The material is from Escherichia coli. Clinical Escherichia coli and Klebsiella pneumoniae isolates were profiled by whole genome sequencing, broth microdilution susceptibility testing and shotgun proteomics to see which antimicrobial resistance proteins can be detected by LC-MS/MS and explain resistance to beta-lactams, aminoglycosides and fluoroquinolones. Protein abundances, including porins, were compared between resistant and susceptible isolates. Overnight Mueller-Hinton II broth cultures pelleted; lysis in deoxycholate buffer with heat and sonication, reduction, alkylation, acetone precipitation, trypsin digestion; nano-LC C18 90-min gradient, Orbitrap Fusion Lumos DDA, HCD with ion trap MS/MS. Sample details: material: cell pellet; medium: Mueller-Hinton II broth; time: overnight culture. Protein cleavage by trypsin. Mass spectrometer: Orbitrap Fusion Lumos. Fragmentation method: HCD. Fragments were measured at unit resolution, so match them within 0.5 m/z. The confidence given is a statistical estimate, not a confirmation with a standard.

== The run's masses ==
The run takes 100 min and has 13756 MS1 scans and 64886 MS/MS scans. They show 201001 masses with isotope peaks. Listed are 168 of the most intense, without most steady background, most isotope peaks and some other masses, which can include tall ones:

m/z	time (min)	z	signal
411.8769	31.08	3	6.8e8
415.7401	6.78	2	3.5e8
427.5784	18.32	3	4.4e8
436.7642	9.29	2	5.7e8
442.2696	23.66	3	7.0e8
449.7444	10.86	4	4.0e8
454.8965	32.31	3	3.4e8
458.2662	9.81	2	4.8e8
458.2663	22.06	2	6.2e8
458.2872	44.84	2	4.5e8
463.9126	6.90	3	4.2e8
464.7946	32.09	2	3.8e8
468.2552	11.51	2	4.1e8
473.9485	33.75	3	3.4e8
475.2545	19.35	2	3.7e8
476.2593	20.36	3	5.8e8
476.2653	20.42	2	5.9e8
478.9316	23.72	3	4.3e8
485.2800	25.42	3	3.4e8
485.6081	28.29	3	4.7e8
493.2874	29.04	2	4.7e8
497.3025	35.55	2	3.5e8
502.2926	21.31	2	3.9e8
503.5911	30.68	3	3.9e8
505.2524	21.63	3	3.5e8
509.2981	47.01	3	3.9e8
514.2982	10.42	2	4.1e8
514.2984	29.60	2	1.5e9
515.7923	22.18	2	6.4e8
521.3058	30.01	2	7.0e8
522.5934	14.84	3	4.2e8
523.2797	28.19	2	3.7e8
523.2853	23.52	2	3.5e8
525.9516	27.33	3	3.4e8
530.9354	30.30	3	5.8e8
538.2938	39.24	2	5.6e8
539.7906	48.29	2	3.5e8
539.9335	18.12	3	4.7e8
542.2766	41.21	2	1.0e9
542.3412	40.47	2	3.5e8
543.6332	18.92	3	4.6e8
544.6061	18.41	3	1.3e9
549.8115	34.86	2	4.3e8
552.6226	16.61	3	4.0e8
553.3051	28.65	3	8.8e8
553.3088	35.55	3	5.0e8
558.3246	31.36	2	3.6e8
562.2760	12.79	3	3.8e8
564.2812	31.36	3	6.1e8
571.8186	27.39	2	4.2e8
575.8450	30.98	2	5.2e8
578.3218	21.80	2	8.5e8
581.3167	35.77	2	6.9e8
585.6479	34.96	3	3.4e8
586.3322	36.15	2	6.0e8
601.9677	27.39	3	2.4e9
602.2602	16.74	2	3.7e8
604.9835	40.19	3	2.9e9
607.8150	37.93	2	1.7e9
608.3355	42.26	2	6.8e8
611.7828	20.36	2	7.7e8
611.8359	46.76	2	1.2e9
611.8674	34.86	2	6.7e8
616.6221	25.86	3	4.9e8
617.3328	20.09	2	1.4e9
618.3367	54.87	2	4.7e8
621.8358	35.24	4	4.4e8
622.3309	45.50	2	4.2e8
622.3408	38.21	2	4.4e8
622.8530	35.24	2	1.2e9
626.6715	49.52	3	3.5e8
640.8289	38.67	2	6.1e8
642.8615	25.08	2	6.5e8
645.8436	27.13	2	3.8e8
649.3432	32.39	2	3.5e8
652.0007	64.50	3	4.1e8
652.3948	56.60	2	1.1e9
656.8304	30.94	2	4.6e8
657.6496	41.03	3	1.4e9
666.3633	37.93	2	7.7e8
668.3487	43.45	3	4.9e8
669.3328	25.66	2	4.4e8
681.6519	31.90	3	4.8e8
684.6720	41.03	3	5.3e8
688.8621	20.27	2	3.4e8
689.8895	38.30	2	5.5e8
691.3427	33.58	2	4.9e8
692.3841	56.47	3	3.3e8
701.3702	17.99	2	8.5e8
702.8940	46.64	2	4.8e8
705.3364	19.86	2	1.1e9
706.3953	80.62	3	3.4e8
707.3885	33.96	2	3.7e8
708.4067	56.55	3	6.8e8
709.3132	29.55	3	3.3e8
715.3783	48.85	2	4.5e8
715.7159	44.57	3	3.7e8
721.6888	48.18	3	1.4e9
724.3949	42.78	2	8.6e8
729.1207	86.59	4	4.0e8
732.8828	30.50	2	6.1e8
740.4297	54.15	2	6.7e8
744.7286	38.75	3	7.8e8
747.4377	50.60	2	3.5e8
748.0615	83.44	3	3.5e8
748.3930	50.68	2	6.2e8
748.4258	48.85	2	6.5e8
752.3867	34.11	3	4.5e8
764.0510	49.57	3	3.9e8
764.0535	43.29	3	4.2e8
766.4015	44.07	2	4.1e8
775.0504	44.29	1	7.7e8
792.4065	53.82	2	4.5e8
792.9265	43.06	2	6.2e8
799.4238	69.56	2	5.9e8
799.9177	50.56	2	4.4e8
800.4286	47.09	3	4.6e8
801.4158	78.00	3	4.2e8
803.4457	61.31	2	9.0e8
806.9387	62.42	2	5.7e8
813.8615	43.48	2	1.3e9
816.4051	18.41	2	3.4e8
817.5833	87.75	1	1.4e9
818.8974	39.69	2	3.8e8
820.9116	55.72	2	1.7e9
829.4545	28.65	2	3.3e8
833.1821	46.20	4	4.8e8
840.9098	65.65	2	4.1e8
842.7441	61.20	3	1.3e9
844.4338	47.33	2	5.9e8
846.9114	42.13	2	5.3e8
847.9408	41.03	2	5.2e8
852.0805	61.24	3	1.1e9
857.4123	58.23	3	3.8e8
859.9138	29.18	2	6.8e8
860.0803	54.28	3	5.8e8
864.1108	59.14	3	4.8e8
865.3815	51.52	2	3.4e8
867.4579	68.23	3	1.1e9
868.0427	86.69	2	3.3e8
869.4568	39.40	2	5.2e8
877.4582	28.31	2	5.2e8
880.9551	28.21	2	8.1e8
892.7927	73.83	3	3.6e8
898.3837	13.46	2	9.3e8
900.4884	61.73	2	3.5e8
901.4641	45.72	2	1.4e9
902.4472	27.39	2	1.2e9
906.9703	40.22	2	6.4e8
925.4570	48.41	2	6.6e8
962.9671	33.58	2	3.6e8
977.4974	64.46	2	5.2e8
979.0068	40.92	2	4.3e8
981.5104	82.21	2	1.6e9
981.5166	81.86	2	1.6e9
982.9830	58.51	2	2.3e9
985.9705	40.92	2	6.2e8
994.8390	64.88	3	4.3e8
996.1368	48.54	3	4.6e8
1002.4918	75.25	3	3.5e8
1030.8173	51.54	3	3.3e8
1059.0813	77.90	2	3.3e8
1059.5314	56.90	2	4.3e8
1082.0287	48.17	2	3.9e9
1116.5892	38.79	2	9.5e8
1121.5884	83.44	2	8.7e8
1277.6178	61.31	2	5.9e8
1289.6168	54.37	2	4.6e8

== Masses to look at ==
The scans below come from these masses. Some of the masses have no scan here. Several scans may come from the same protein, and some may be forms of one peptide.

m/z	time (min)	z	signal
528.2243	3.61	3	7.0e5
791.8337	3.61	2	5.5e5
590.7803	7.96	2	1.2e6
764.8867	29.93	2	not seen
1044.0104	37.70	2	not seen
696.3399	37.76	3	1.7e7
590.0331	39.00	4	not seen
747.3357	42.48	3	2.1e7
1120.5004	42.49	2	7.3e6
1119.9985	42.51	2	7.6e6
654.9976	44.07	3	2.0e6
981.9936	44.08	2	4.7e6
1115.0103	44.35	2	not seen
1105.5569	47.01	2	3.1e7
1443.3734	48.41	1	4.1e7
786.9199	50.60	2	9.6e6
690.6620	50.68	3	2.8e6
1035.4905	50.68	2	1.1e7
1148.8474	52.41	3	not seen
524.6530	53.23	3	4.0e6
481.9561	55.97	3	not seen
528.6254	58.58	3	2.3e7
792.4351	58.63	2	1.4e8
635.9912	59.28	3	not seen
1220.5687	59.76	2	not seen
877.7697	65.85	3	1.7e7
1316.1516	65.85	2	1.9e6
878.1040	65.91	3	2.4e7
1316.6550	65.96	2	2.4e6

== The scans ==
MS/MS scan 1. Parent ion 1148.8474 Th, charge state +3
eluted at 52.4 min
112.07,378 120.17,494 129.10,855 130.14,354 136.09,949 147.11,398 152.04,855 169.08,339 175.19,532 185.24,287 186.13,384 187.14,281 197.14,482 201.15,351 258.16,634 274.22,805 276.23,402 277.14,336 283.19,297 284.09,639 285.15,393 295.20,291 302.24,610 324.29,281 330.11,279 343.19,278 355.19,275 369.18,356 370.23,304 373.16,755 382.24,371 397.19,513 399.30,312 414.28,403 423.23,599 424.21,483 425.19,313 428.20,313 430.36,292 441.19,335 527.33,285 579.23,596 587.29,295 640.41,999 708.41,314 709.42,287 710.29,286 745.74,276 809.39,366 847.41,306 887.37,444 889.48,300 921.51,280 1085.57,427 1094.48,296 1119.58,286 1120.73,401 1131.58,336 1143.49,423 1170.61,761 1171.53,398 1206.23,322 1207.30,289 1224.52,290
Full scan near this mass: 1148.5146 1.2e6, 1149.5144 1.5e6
Assigned peaks:
y1 147.11
y2 276.23
y3 423.23
y5 579.23
y6 708.41
y7 809.39
y10 1094.48
y17^2 921.51
y21^2 1119.58
b3 302.24
b4 373.16
b13^2 745.74
y1-H2O 129.10
b3-H2O 284.09
imm. F 120.17
imm. Y 136.09
Best candidate: DGEALYM(+15.99)HC(+57.02)LPADISGVSC(+57.02)KEGEVTEGVFEK as its M+1 isotope
Match confidence: highly likely
From: Putative carbamoyltransferase YgeW (ygeW, Q8X6C0)

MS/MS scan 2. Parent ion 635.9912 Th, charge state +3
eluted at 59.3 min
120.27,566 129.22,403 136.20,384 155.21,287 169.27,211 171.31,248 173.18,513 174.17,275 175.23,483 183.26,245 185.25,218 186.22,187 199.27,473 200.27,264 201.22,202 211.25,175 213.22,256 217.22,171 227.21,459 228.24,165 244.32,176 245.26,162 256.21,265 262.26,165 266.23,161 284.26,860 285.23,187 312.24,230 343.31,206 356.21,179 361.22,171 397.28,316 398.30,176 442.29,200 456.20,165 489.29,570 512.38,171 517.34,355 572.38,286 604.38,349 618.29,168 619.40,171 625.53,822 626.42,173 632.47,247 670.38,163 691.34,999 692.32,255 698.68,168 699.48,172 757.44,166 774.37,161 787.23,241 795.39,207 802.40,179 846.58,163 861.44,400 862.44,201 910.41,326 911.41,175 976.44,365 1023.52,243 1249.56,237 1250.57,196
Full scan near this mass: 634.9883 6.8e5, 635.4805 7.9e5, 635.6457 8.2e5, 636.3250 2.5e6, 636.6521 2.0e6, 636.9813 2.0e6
Assigned peaks:
y1 175.23
y4 489.29
y8 1023.52
y8^2 512.38
y13^3 517.34
y16^2 910.41
b9^2 442.29
a2 173.18
imm. F 120.27
imm. Y 136.20
Best candidate: SLGVDPNISHYFSRSAR
Match confidence: about even
From: Uncharacterized outer membrane usher protein YhcD (yhcD, P45420), if the peptide is right

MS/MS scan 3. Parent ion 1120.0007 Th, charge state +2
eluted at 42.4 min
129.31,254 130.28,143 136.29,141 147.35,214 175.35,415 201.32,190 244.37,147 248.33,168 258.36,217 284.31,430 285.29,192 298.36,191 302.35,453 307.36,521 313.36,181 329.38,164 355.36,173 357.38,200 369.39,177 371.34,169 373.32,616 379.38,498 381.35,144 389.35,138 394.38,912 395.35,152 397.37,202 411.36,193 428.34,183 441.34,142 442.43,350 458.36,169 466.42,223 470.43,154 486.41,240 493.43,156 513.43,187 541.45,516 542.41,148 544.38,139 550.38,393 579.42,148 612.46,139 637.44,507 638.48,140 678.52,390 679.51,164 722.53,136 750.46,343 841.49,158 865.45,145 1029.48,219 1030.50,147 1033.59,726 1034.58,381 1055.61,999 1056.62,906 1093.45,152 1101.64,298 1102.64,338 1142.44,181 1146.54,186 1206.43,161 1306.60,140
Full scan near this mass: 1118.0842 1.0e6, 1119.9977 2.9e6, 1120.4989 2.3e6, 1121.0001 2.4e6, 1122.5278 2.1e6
Assigned peaks:
y1 147.35
y2 307.36
y3 394.38
y4 493.43
y5 550.38
y6 637.44
y7 750.46
y8 865.45
y10 1033.59
y13^2 722.53
b3 302.35
b4 373.32
b5 486.41
b9 1093.45
y1-H2O 129.31
b3-H2O 284.31
b4-H2O 355.36
a5 458.36
imm. Y 136.29
y3 isotope 395.35
y6 isotope 638.48
y10 isotope 1034.58
Best candidate: DGEALYM(+15.99)HC(+57.02)LPADISGVSC(+57.02)K
Match confidence: almost certain
From: Putative carbamoyltransferase YgeW (ygeW, Q8X6C0)

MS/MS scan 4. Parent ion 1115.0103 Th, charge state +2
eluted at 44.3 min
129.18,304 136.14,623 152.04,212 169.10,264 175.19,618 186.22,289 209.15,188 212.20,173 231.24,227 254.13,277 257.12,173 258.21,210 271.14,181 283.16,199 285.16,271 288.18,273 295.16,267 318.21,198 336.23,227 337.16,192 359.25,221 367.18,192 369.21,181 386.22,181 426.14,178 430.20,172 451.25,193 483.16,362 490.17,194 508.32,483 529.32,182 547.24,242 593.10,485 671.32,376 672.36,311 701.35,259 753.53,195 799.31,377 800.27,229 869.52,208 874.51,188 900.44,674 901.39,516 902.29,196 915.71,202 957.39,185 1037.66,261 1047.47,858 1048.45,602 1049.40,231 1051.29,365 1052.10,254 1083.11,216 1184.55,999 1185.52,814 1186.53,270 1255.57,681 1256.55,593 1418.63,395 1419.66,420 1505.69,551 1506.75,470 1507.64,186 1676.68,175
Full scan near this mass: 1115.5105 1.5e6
Assigned peaks:
y1 175.19
y2 288.18
y3 451.25
y4 508.32
y5 671.32
y6 799.31
y7 900.44
y8 1047.47
y9 1184.55
y10 1255.57
y11 1418.63
y12 1505.69
y12^2 753.53
b3 336.23
b4 483.16
y2-NH3 271.14
y4-H2O 490.17
b3-H2O 318.21
b6-H2O or y9^2 593.10
imm. Y 136.14
y6 isotope 800.27
y8 isotope 1048.45
y9 isotope 1185.52
y10 isotope 1256.55
y11 isotope 1419.66
y12 isotope 1506.75
Best candidate: STM(+15.99)M(+15.99)AGLSYAHFTQYGYLR
Match confidence: almost certain
From: MltA-interacting protein (mipA, P0A908)

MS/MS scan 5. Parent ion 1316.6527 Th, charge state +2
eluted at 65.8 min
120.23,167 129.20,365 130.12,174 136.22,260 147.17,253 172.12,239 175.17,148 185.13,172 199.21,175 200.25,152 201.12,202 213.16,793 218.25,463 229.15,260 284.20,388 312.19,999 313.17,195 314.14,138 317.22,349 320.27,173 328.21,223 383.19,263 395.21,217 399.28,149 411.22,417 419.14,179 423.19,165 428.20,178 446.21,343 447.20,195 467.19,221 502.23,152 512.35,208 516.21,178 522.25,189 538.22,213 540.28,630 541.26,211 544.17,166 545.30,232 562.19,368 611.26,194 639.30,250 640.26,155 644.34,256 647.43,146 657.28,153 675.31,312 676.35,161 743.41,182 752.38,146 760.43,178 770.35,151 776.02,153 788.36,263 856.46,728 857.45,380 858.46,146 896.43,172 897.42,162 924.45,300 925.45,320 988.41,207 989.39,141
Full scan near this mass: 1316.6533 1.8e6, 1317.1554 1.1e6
Assigned peaks:
y1 147.17
y2 218.25
y3 317.22
y4 446.21
y5 545.30
y6 644.34
y8 856.46
b4 467.19
b9 988.41
y2-NH3 201.12
y4-H2O 428.20
a5 538.22
a6 639.30
a7 752.38
y8 isotope 857.45
b9 isotope 989.39
Best candidate: FGM(+15.99)DVTLAHPEGYDLIPDVVEVAK as its M+1 isotope
Match confidence: highly likely
From: Putative carbamoyltransferase YgeW (ygeW, Q8X6C0)

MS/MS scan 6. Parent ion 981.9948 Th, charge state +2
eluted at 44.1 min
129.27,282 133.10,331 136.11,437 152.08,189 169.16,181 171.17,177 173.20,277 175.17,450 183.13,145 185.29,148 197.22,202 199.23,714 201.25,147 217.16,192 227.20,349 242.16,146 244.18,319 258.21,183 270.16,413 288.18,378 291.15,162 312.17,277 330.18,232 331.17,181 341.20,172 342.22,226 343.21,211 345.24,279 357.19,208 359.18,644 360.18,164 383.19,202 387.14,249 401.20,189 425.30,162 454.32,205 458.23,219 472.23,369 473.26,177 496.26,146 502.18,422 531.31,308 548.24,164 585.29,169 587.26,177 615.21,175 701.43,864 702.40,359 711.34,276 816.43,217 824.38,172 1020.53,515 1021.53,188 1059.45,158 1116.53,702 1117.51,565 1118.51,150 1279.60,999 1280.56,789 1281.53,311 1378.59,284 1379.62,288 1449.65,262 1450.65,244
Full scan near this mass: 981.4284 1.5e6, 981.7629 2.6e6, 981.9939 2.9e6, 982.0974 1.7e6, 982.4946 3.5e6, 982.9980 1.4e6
Assigned peaks:
y1 175.17
y3 345.24
y5 531.31
y7 701.43
y8 816.43
y10 1059.45
y11 1116.53
y12 1279.60
y13 1378.59
y14 1449.65
b2 227.20
b3 342.22
b6 585.29
b4-H2O 425.30
b5-H2O 496.26
a2 199.23
imm. Y 136.11
y7 isotope 702.40
y11 isotope 1117.51
y12 isotope 1280.56
y13 isotope 1379.62
y14 isotope 1450.65
Best candidate: LIDTAAVYGNEDAVGEAVR
Match confidence: almost certain
From: Dehydrogenase (Z0377, Q8X6G0)

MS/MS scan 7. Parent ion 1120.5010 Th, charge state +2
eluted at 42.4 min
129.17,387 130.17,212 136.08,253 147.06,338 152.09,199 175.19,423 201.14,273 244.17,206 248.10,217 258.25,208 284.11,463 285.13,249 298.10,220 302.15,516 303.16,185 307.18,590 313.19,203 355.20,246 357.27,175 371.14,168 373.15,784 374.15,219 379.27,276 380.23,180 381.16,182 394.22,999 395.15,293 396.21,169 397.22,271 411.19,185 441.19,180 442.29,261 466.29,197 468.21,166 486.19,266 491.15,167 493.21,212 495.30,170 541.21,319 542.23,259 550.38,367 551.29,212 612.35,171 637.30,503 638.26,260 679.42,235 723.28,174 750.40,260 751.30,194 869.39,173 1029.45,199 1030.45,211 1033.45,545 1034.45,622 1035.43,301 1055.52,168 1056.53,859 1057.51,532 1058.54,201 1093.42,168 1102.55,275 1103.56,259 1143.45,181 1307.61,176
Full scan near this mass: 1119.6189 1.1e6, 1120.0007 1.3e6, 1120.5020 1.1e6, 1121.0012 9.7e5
Assigned peaks:
y1 147.06
y2 307.18
y3 394.22
y4 493.21
y5 550.38
y6 637.30
y7 750.40
y10 1033.45
y18^2 1034.45
b3 302.15
b4 373.15
b5 486.19
b9 1093.42
y1-H2O 129.17
b3-H2O 284.11
b4-H2O 355.20
b5-H2O 468.21
imm. Y 136.08
b4 isotope 374.15
y3 isotope 395.15
y6 isotope 638.26
Best candidate: DGEALYM(+15.99)HC(+57.02)LPADISGVSC(+57.02)K as its M+1 isotope
Match confidence: almost certain
From: Putative carbamoyltransferase YgeW (ygeW, Q8X6C0)

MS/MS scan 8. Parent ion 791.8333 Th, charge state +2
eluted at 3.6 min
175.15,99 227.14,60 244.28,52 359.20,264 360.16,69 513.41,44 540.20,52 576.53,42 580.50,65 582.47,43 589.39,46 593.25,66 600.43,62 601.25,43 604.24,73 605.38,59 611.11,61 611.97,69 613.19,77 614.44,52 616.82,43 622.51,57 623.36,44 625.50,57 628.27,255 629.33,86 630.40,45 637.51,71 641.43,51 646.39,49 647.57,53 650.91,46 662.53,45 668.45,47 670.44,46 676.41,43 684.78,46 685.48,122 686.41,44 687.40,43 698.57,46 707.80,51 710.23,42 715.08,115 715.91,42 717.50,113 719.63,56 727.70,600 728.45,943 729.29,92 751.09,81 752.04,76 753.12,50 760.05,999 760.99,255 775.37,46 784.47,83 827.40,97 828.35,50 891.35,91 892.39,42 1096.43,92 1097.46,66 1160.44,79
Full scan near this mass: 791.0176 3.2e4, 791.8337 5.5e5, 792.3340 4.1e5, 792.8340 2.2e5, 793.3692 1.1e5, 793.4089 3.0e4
Assigned peaks:
y1 175.15
y5 668.45
y12^2 670.44
b2 244.28
b3 359.20
b5 513.41
b6 628.27
b7 715.08
b2-NH3 227.14
b6-NH3 611.11
a6 600.43
b3 isotope 360.16
b6 isotope 629.33
b7 isotope 715.91
Best candidate: SRDPGDSAEM(+15.99)M(+15.99)QAR
Match confidence: highly likely
From: 23S rRNA (guanine(745)-N(1))-methyltransferase (rlmA, P36999)

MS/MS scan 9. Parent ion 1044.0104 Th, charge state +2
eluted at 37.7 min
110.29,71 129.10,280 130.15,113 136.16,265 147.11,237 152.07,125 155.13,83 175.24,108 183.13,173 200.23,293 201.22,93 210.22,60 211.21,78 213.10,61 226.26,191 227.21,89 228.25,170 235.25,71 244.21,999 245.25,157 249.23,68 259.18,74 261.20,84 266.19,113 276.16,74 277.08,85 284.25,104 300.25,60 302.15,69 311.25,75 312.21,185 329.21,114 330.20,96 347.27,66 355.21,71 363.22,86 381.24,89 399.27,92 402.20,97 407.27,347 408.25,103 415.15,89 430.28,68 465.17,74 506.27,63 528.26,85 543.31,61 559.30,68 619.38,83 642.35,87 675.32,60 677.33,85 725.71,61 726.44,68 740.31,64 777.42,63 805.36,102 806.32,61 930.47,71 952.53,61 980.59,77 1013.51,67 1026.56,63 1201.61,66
Assigned peaks:
y1 147.11
y2 244.21
y3 407.27
y4 506.27
y5 619.38
y7 805.36
y16^2 930.47
b2 228.25
b3 329.21
b12^2 677.33
y1-H2O 129.10
y2-H2O 226.26
b2-H2O 210.22
b2-NH3 211.21
b3-H2O 311.25
b3-NH3 312.21
b4-NH3 399.27
b6-NH3 675.32
a2 200.23
imm. Y 136.16
y3 isotope 408.25
y7 isotope 806.32
Best candidate: QVTSM(+15.99)EEAFKDADIVYPK
Match confidence: highly likely
From: Putative carbamoyltransferase YgeW (ygeW, Q8X6C0)

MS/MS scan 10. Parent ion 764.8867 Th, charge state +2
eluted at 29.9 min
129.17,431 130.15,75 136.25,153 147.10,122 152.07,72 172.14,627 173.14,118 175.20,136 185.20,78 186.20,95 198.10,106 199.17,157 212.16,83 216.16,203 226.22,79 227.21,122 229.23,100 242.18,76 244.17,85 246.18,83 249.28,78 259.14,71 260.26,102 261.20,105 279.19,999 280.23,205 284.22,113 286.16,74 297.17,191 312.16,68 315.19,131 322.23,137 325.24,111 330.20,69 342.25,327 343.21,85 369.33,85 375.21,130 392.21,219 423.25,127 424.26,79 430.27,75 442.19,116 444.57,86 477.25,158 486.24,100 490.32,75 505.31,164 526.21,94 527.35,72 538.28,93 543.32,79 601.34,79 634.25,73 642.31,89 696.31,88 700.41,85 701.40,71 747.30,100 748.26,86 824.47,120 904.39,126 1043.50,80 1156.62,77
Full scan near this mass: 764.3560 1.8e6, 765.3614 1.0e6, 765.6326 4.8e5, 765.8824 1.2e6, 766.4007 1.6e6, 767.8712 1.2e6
Assigned peaks: no ion series assigned
Best candidate: no confident match

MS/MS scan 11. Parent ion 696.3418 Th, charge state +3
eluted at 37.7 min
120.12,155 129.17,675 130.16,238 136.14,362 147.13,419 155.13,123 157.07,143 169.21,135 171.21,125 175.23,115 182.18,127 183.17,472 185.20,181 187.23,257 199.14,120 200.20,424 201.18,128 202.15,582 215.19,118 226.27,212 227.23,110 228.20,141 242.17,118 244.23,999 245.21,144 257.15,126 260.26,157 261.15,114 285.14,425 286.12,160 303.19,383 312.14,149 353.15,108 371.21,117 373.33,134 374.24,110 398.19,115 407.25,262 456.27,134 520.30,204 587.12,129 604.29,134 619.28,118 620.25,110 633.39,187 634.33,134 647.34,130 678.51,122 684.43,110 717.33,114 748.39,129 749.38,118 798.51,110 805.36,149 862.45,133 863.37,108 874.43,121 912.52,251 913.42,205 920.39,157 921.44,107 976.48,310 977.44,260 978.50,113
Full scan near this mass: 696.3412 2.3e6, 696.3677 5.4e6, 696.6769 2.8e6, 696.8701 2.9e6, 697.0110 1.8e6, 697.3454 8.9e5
The same neutral mass as scan 9, in a different charge state and at about the same time. Shared peaks include that scan's b2, y1, y2, y3, y5 and y7.
Assigned peaks:
y1 147.13
y2 244.23
y3 407.25
y5 619.28
y7 805.36
y8 920.39
b2 228.20
b9^2 520.30
y1-H2O 129.17
b3-NH3 312.14
b4-H2O 398.19
b8-H2O 874.43
a2 200.20
imm. F 120.12
imm. Y 136.14
y8 isotope 921.44
Best candidate: QVTSM(+15.99)EEAFKDADIVYPK
Match confidence: highly likely
From: Putative carbamoyltransferase YgeW (ygeW, Q8X6C0)

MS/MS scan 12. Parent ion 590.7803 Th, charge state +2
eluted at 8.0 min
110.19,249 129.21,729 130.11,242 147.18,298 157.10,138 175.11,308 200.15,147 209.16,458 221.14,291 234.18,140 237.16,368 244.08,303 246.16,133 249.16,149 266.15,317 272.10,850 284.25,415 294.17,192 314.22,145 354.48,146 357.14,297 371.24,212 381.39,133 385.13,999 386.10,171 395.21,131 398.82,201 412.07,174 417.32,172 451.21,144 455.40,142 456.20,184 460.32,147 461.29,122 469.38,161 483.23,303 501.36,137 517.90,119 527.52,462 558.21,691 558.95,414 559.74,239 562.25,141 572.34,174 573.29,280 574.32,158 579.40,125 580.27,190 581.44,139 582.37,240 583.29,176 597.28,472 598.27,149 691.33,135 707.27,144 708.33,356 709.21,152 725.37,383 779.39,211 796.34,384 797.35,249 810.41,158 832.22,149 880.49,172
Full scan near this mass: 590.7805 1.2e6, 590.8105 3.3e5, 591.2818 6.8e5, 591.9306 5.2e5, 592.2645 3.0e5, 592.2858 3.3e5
Assigned peaks:
y1 147.18
y2 284.25
y3 412.07
y4 483.23
y5 597.28
y6 725.37
y7 796.34
y7^2 398.82
y8^2 455.40
b2 272.10
b3 385.13
b4 456.20
y2-H2O 266.15
y3-NH3 395.21
y5-NH3 580.27
y7-NH3 779.39
a2 244.08
a3 357.14
imm. H 110.19
b3 isotope 386.10
y5 isotope 598.27
y7 isotope 797.35
Best candidate: (-17.03)-QC(+57.02)LAQNAQHK
Match confidence: almost certain
From: Putative carbamoyltransferase YgeW (ygeW, Q8X6C0)

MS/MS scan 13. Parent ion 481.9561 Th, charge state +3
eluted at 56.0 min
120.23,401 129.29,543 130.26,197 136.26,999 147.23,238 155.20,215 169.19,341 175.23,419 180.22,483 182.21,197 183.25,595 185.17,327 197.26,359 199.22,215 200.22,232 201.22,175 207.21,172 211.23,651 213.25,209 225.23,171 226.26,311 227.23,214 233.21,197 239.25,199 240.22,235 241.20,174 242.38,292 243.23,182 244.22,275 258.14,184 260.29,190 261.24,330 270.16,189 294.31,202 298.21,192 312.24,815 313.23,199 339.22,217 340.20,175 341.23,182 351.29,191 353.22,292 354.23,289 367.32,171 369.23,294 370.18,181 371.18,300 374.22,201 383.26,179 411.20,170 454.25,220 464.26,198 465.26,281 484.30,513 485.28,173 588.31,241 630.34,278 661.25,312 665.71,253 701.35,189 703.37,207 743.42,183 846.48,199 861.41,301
Assigned peaks:
y1 147.23
y2 260.29
y5 630.34
y6 743.42
y8^2 464.26
b3^2 182.21
b6 588.31
b7 701.35
b7^2 351.29
imm. Y 136.26
Best candidate: YAKPGALLEQLLK
Match confidence: about even
From: Putative carbamoyltransferase YgeW (ygeW, Q8X6C0), if the peptide is right

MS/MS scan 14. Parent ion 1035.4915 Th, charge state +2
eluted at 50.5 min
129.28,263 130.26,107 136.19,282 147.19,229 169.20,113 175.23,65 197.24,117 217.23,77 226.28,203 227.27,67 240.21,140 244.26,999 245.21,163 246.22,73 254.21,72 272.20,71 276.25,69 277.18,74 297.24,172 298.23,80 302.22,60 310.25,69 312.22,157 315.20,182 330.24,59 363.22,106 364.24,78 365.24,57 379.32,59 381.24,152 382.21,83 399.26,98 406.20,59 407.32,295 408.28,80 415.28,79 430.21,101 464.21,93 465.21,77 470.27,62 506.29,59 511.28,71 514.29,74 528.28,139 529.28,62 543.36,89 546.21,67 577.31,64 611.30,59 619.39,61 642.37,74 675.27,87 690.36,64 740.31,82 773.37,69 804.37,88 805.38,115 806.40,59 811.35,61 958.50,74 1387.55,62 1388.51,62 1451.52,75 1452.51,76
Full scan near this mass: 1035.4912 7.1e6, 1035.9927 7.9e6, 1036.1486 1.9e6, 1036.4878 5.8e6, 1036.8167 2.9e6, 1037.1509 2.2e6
Compared with scan 11, this peptide measures about 17.04 Da lighter. Recurring here: scan 11's y1, y2, y3, y5 and y7.
Assigned peaks:
y1 147.19
y2 244.26
y3 407.32
y4 506.29
y5 619.39
y7 805.38
b3 312.22
b4 399.26
b5 546.21
b6 675.27
b7 804.37
b13 1451.52
y2-H2O 226.28
b4-H2O 381.24
b5-H2O 528.28
imm. Y 136.19
y3 isotope 408.28
y7 isotope 806.40
b13 isotope 1452.51
Best candidate: (-17.03)-QVTSM(+15.99)EEAFKDADIVYPK
Match confidence: almost certain
From: Putative carbamoyltransferase YgeW (ygeW, Q8X6C0)

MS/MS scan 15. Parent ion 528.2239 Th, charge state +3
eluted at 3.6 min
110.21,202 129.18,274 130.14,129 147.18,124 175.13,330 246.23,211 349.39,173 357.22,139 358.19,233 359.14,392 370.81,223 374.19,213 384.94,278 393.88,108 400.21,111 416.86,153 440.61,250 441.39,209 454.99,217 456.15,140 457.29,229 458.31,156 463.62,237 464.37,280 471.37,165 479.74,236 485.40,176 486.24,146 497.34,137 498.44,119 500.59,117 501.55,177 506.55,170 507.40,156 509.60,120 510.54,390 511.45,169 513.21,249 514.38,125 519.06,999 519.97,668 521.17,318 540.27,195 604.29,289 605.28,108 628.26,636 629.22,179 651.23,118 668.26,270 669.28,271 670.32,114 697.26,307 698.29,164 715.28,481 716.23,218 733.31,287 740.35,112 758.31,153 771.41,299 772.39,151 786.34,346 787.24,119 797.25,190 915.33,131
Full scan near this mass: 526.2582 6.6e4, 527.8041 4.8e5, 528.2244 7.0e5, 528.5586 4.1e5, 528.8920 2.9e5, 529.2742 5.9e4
The same neutral mass as scan 8, in a different charge state and at about the same time. Shared peaks include that scan's b3, b5, b6, b7, y1 and y5.
Assigned peaks:
y1 175.13
y2 246.23
y3 374.19
y5 668.26
y6 797.25
b3 359.14
b5 513.21
b6 628.26
b7 715.28
b7^2 358.19
b8 786.34
b8^2 393.88
b9 915.33
b12^2 669.28
y5-NH3 651.23
b7-H2O 697.26
b6 isotope 629.22
b7-H2O isotope 698.29
b7 isotope 716.23
b8 isotope 787.24
Best candidate: SRDPGDSAEM(+15.99)M(+15.99)QAR
Match confidence: almost certain
From: 23S rRNA (guanine(745)-N(1))-methyltransferase (rlmA, P36999)

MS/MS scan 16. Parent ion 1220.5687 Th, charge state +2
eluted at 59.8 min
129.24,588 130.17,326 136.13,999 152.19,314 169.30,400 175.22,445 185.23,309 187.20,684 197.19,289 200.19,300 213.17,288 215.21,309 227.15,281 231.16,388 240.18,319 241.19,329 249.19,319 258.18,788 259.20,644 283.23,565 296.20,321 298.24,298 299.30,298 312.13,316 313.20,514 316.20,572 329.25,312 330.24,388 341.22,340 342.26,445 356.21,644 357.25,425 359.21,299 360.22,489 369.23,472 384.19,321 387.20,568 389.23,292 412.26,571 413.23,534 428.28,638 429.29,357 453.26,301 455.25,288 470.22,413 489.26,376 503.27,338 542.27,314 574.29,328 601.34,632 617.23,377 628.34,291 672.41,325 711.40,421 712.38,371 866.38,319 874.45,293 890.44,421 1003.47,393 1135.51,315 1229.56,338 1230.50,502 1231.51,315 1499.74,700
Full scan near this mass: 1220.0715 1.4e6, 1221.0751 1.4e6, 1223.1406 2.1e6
Assigned peaks:
y4 503.27
y5 574.29
y6 711.40
y7 874.45
y8 1003.47
y10 1229.56
b3 258.18
b4 387.20
y3-H2O 356.21
b3-H2O 240.18
b4-H2O 369.23
b6-H2O 617.23
a4 359.21
b2 or y1-H2O 129.24
imm. Y 136.13
Best candidate: AGEEFTIDVTFPEEYHAENLK as its M+1 isotope
Match confidence: less likely
From: Trigger factor (tig, P0A851), if the peptide is right

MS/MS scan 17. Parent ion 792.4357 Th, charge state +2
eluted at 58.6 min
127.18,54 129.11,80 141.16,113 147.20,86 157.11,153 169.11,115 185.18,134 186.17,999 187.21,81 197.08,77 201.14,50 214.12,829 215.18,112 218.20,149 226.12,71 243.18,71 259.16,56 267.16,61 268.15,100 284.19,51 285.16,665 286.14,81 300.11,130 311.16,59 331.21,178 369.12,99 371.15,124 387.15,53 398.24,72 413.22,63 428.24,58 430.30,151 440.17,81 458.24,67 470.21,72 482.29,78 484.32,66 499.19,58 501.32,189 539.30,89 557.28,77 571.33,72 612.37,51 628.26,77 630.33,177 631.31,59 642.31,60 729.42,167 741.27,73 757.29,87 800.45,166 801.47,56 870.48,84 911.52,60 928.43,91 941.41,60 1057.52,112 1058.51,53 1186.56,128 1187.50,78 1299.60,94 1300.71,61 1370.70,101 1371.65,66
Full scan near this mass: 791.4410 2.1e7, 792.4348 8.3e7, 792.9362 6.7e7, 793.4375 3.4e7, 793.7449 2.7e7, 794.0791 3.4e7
Assigned peaks:
y1 147.20
y2 218.20
y3 331.21
y4 430.30
y5 501.32
y6 630.33
y7 729.42
y8 800.45
y9 928.43
y10 1057.52
y11 1186.56
y12 1299.60
y13 1370.70
b2 214.12
b3 285.16
b4 398.24
y1-H2O 129.11
y2-NH3 201.14
y4-NH3 413.22
y5-NH3 484.32
y6-H2O 612.37
y9-NH3 911.52
b2-NH3 197.08
b3-H2O 267.16
b3-NH3 268.15
a2 186.17
a5 499.19
a6 628.26
y6 isotope 631.31
y8 isotope 801.47
y10 isotope 1058.51
y11 isotope 1187.50
y12 isotope 1300.71
y13 isotope 1371.65
Best candidate: NVALEEQAVEAVLAK
Match confidence: almost certain
From: Trigger factor (tig, P0A851)

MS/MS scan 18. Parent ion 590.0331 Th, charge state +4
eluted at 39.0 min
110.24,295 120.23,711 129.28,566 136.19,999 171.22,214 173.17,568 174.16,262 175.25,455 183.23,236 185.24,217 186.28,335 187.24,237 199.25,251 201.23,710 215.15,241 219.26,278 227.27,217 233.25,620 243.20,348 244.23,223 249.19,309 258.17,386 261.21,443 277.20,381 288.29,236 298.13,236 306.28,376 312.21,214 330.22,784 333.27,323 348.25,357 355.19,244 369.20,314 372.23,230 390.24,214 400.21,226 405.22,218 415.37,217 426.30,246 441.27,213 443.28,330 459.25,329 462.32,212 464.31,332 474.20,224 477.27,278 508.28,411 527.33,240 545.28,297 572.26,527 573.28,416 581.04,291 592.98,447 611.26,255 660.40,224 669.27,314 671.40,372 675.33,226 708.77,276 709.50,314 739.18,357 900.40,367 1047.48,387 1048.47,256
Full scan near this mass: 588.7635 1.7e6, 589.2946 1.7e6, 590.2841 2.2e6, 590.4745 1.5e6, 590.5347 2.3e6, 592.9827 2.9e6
Compared with scan 4, the neutral mass is about 128.10 Da heavier. Recurring here: scan 4's y1, y2, y4, y5, y7 and y8. Moved by the same mass: scan 4's b3 to 464.31 (b4 here), b4 to 611.26 (b5 here).
Assigned peaks:
y1 175.25
y2 288.29
y4 508.28
y5 671.40
y6^2 400.21
y7 900.40
y8 1047.48
y9^2 592.98
b4 464.31
b5 611.26
b5^2 306.28
b7 739.18
imm. H 110.24
imm. F 120.23
imm. Y 136.19
y8 isotope 1048.47
Best candidate: KSTM(+15.99)M(+15.99)AGLSYAHFTQYGYLR
Match confidence: almost certain
From: MltA-interacting protein (mipA, P0A908)

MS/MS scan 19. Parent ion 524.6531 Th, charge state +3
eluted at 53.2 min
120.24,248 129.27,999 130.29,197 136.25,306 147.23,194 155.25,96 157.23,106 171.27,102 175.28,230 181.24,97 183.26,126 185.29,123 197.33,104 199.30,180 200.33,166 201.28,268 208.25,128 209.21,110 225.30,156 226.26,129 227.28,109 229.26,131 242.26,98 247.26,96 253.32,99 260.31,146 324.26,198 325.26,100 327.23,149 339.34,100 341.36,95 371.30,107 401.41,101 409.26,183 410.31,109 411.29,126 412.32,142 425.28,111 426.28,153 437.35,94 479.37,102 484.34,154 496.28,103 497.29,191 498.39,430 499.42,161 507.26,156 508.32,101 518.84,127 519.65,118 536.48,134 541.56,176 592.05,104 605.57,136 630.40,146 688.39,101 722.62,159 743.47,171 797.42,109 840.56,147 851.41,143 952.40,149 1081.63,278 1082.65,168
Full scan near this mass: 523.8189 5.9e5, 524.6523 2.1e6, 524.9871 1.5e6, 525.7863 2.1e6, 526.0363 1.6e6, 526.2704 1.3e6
Assigned peaks:
y1 147.23
y2 260.31
y5 630.40
y6 743.47
y10 1081.63
y10^2 541.56
y11^2 605.57
y13^2 722.62
b10^2 536.48
y1-H2O 129.27
prec-H2O^3 518.84
imm. Y 136.25
y10 isotope 1082.65
Best candidate: KYAKPGALLEQLLK
Match confidence: almost certain
From: Putative carbamoyltransferase YgeW (ygeW, Q8X6C0)

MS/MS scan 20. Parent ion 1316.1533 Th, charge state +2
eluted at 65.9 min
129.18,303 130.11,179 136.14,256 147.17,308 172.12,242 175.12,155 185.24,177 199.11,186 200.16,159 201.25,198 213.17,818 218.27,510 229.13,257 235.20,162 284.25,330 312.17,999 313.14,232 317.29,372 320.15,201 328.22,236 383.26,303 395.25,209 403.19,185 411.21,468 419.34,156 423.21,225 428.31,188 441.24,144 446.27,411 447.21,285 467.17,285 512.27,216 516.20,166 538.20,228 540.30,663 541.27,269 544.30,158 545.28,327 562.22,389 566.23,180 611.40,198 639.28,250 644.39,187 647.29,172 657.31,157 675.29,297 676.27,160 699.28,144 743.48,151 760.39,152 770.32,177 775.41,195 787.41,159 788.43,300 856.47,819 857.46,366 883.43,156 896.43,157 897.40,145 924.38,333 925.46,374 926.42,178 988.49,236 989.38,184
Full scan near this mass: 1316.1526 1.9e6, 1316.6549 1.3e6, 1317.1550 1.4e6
Assigned peaks:
y1 147.17
y2 218.27
y3 317.29
y4 446.27
y5 545.28
y6 644.39
y8 856.47
b4 467.17
b5 566.23
b9 988.49
y1-H2O 129.18
y4-H2O 428.31
a5 538.20
a6 639.28
imm. Y 136.14
y8 isotope 857.46
b9 isotope 989.38
Best candidate: FGM(+15.99)DVTLAHPEGYDLIPDVVEVAK
Match confidence: almost certain
From: Putative carbamoyltransferase YgeW (ygeW, Q8X6C0)

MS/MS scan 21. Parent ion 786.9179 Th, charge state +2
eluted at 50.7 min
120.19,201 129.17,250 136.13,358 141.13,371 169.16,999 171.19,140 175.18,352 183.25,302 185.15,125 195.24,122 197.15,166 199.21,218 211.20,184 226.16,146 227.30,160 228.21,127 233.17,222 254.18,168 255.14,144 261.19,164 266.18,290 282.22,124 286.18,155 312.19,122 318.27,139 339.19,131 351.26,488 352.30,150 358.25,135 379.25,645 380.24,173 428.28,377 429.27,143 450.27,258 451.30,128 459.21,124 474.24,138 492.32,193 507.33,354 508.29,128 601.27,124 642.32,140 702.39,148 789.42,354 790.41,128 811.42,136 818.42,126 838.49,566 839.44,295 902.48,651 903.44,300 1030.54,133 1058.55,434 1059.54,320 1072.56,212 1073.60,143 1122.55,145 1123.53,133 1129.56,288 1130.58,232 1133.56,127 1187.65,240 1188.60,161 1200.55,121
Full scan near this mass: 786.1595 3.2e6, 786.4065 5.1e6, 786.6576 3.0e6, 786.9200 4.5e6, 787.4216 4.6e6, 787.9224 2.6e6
Assigned peaks:
y1 175.18
y4 459.21
y6 601.27
y7 702.39
y8 789.42
y9 902.48
y11 1072.56
y12 1187.65
b2 129.17
y2-NH3 286.18
a5 358.25
y8 isotope 790.41
y9 isotope 903.44
y11 isotope 1073.60
y12 isotope 1188.60
Best candidate: GASGIDGLLSTAAGVQR
Match confidence: almost certain
From: 2-succinyl-5-enolpyruvyl-6-hydroxy-3-cyclohexene-1-carboxylate synthase (menD, Q8XDX8)

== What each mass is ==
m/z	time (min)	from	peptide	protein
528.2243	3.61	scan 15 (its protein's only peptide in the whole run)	SRDPGDSAEM(+15.99)M(+15.99)QAR	rlmA (rests on one peptide)
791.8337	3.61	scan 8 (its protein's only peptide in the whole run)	SRDPGDSAEM(+15.99)M(+15.99)QAR	rlmA (rests on one peptide)
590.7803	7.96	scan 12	(-17.03)-QC(+57.02)LAQNAQHK	ygeW
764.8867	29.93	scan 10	unlabelled	-
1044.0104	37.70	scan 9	QVTSM(+15.99)EEAFKDADIVYPK	ygeW
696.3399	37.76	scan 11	QVTSM(+15.99)EEAFKDADIVYPK	ygeW
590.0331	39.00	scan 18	KSTM(+15.99)M(+15.99)AGLSYAHFTQYGYLR	mipA
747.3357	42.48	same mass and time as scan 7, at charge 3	DGEALYM(+15.99)HC(+57.02)LPADISGVSC(+57.02)K as its M+1 isotope	ygeW
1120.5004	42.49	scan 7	DGEALYM(+15.99)HC(+57.02)LPADISGVSC(+57.02)K as its M+1 isotope	ygeW
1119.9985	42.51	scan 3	DGEALYM(+15.99)HC(+57.02)LPADISGVSC(+57.02)K	ygeW
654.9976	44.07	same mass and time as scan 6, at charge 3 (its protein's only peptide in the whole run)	LIDTAAVYGNEDAVGEAVR	Dehydrogenase (Q8X6G0) (rests on one peptide)
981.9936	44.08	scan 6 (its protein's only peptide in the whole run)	LIDTAAVYGNEDAVGEAVR	Dehydrogenase (Q8X6G0) (rests on one peptide)
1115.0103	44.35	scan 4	STM(+15.99)M(+15.99)AGLSYAHFTQYGYLR	mipA
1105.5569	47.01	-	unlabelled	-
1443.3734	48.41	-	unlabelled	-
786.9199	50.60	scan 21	GASGIDGLLSTAAGVQR	menD
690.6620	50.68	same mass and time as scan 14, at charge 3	(-17.03)-QVTSM(+15.99)EEAFKDADIVYPK	ygeW
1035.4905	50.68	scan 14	(-17.03)-QVTSM(+15.99)EEAFKDADIVYPK	ygeW
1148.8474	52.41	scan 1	DGEALYM(+15.99)HC(+57.02)LPADISGVSC(+57.02)KEGEVTEGVFEK as its M+1 isotope	ygeW
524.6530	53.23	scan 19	KYAKPGALLEQLLK	ygeW
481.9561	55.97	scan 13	YAKPGALLEQLLK (uncertain)	ygeW, if the peptide is right
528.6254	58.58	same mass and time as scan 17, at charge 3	NVALEEQAVEAVLAK	tig
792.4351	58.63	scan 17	NVALEEQAVEAVLAK	tig
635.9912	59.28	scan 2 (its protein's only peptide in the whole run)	SLGVDPNISHYFSRSAR (uncertain)	yhcD, if the peptide is right (rests on one peptide)
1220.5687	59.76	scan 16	AGEEFTIDVTFPEEYHAENLK as its M+1 isotope (only a guess)	tig, if the peptide is right
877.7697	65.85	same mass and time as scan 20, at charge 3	FGM(+15.99)DVTLAHPEGYDLIPDVVEVAK	ygeW
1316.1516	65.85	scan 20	FGM(+15.99)DVTLAHPEGYDLIPDVVEVAK	ygeW
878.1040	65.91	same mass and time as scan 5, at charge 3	FGM(+15.99)DVTLAHPEGYDLIPDVVEVAK as its M+1 isotope	ygeW
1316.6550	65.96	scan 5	FGM(+15.99)DVTLAHPEGYDLIPDVVEVAK as its M+1 isotope	ygeW

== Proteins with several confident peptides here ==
- Scans 1, 3, 5, 7, 9, 11, 12, 14, 19 and 20: 6 peptides of Putative carbamoyltransferase YgeW (ygeW, Q8X6C0). These scans cover residues 218-241, 253-270, 299-308, 322-352 and 376-389 of its 396 residues. Scan 13 may belong here too.
- Scans 4 and 18: 2 peptides of MltA-interacting protein (mipA, P0A908). These scans cover residues 106-125 of its 248 residues.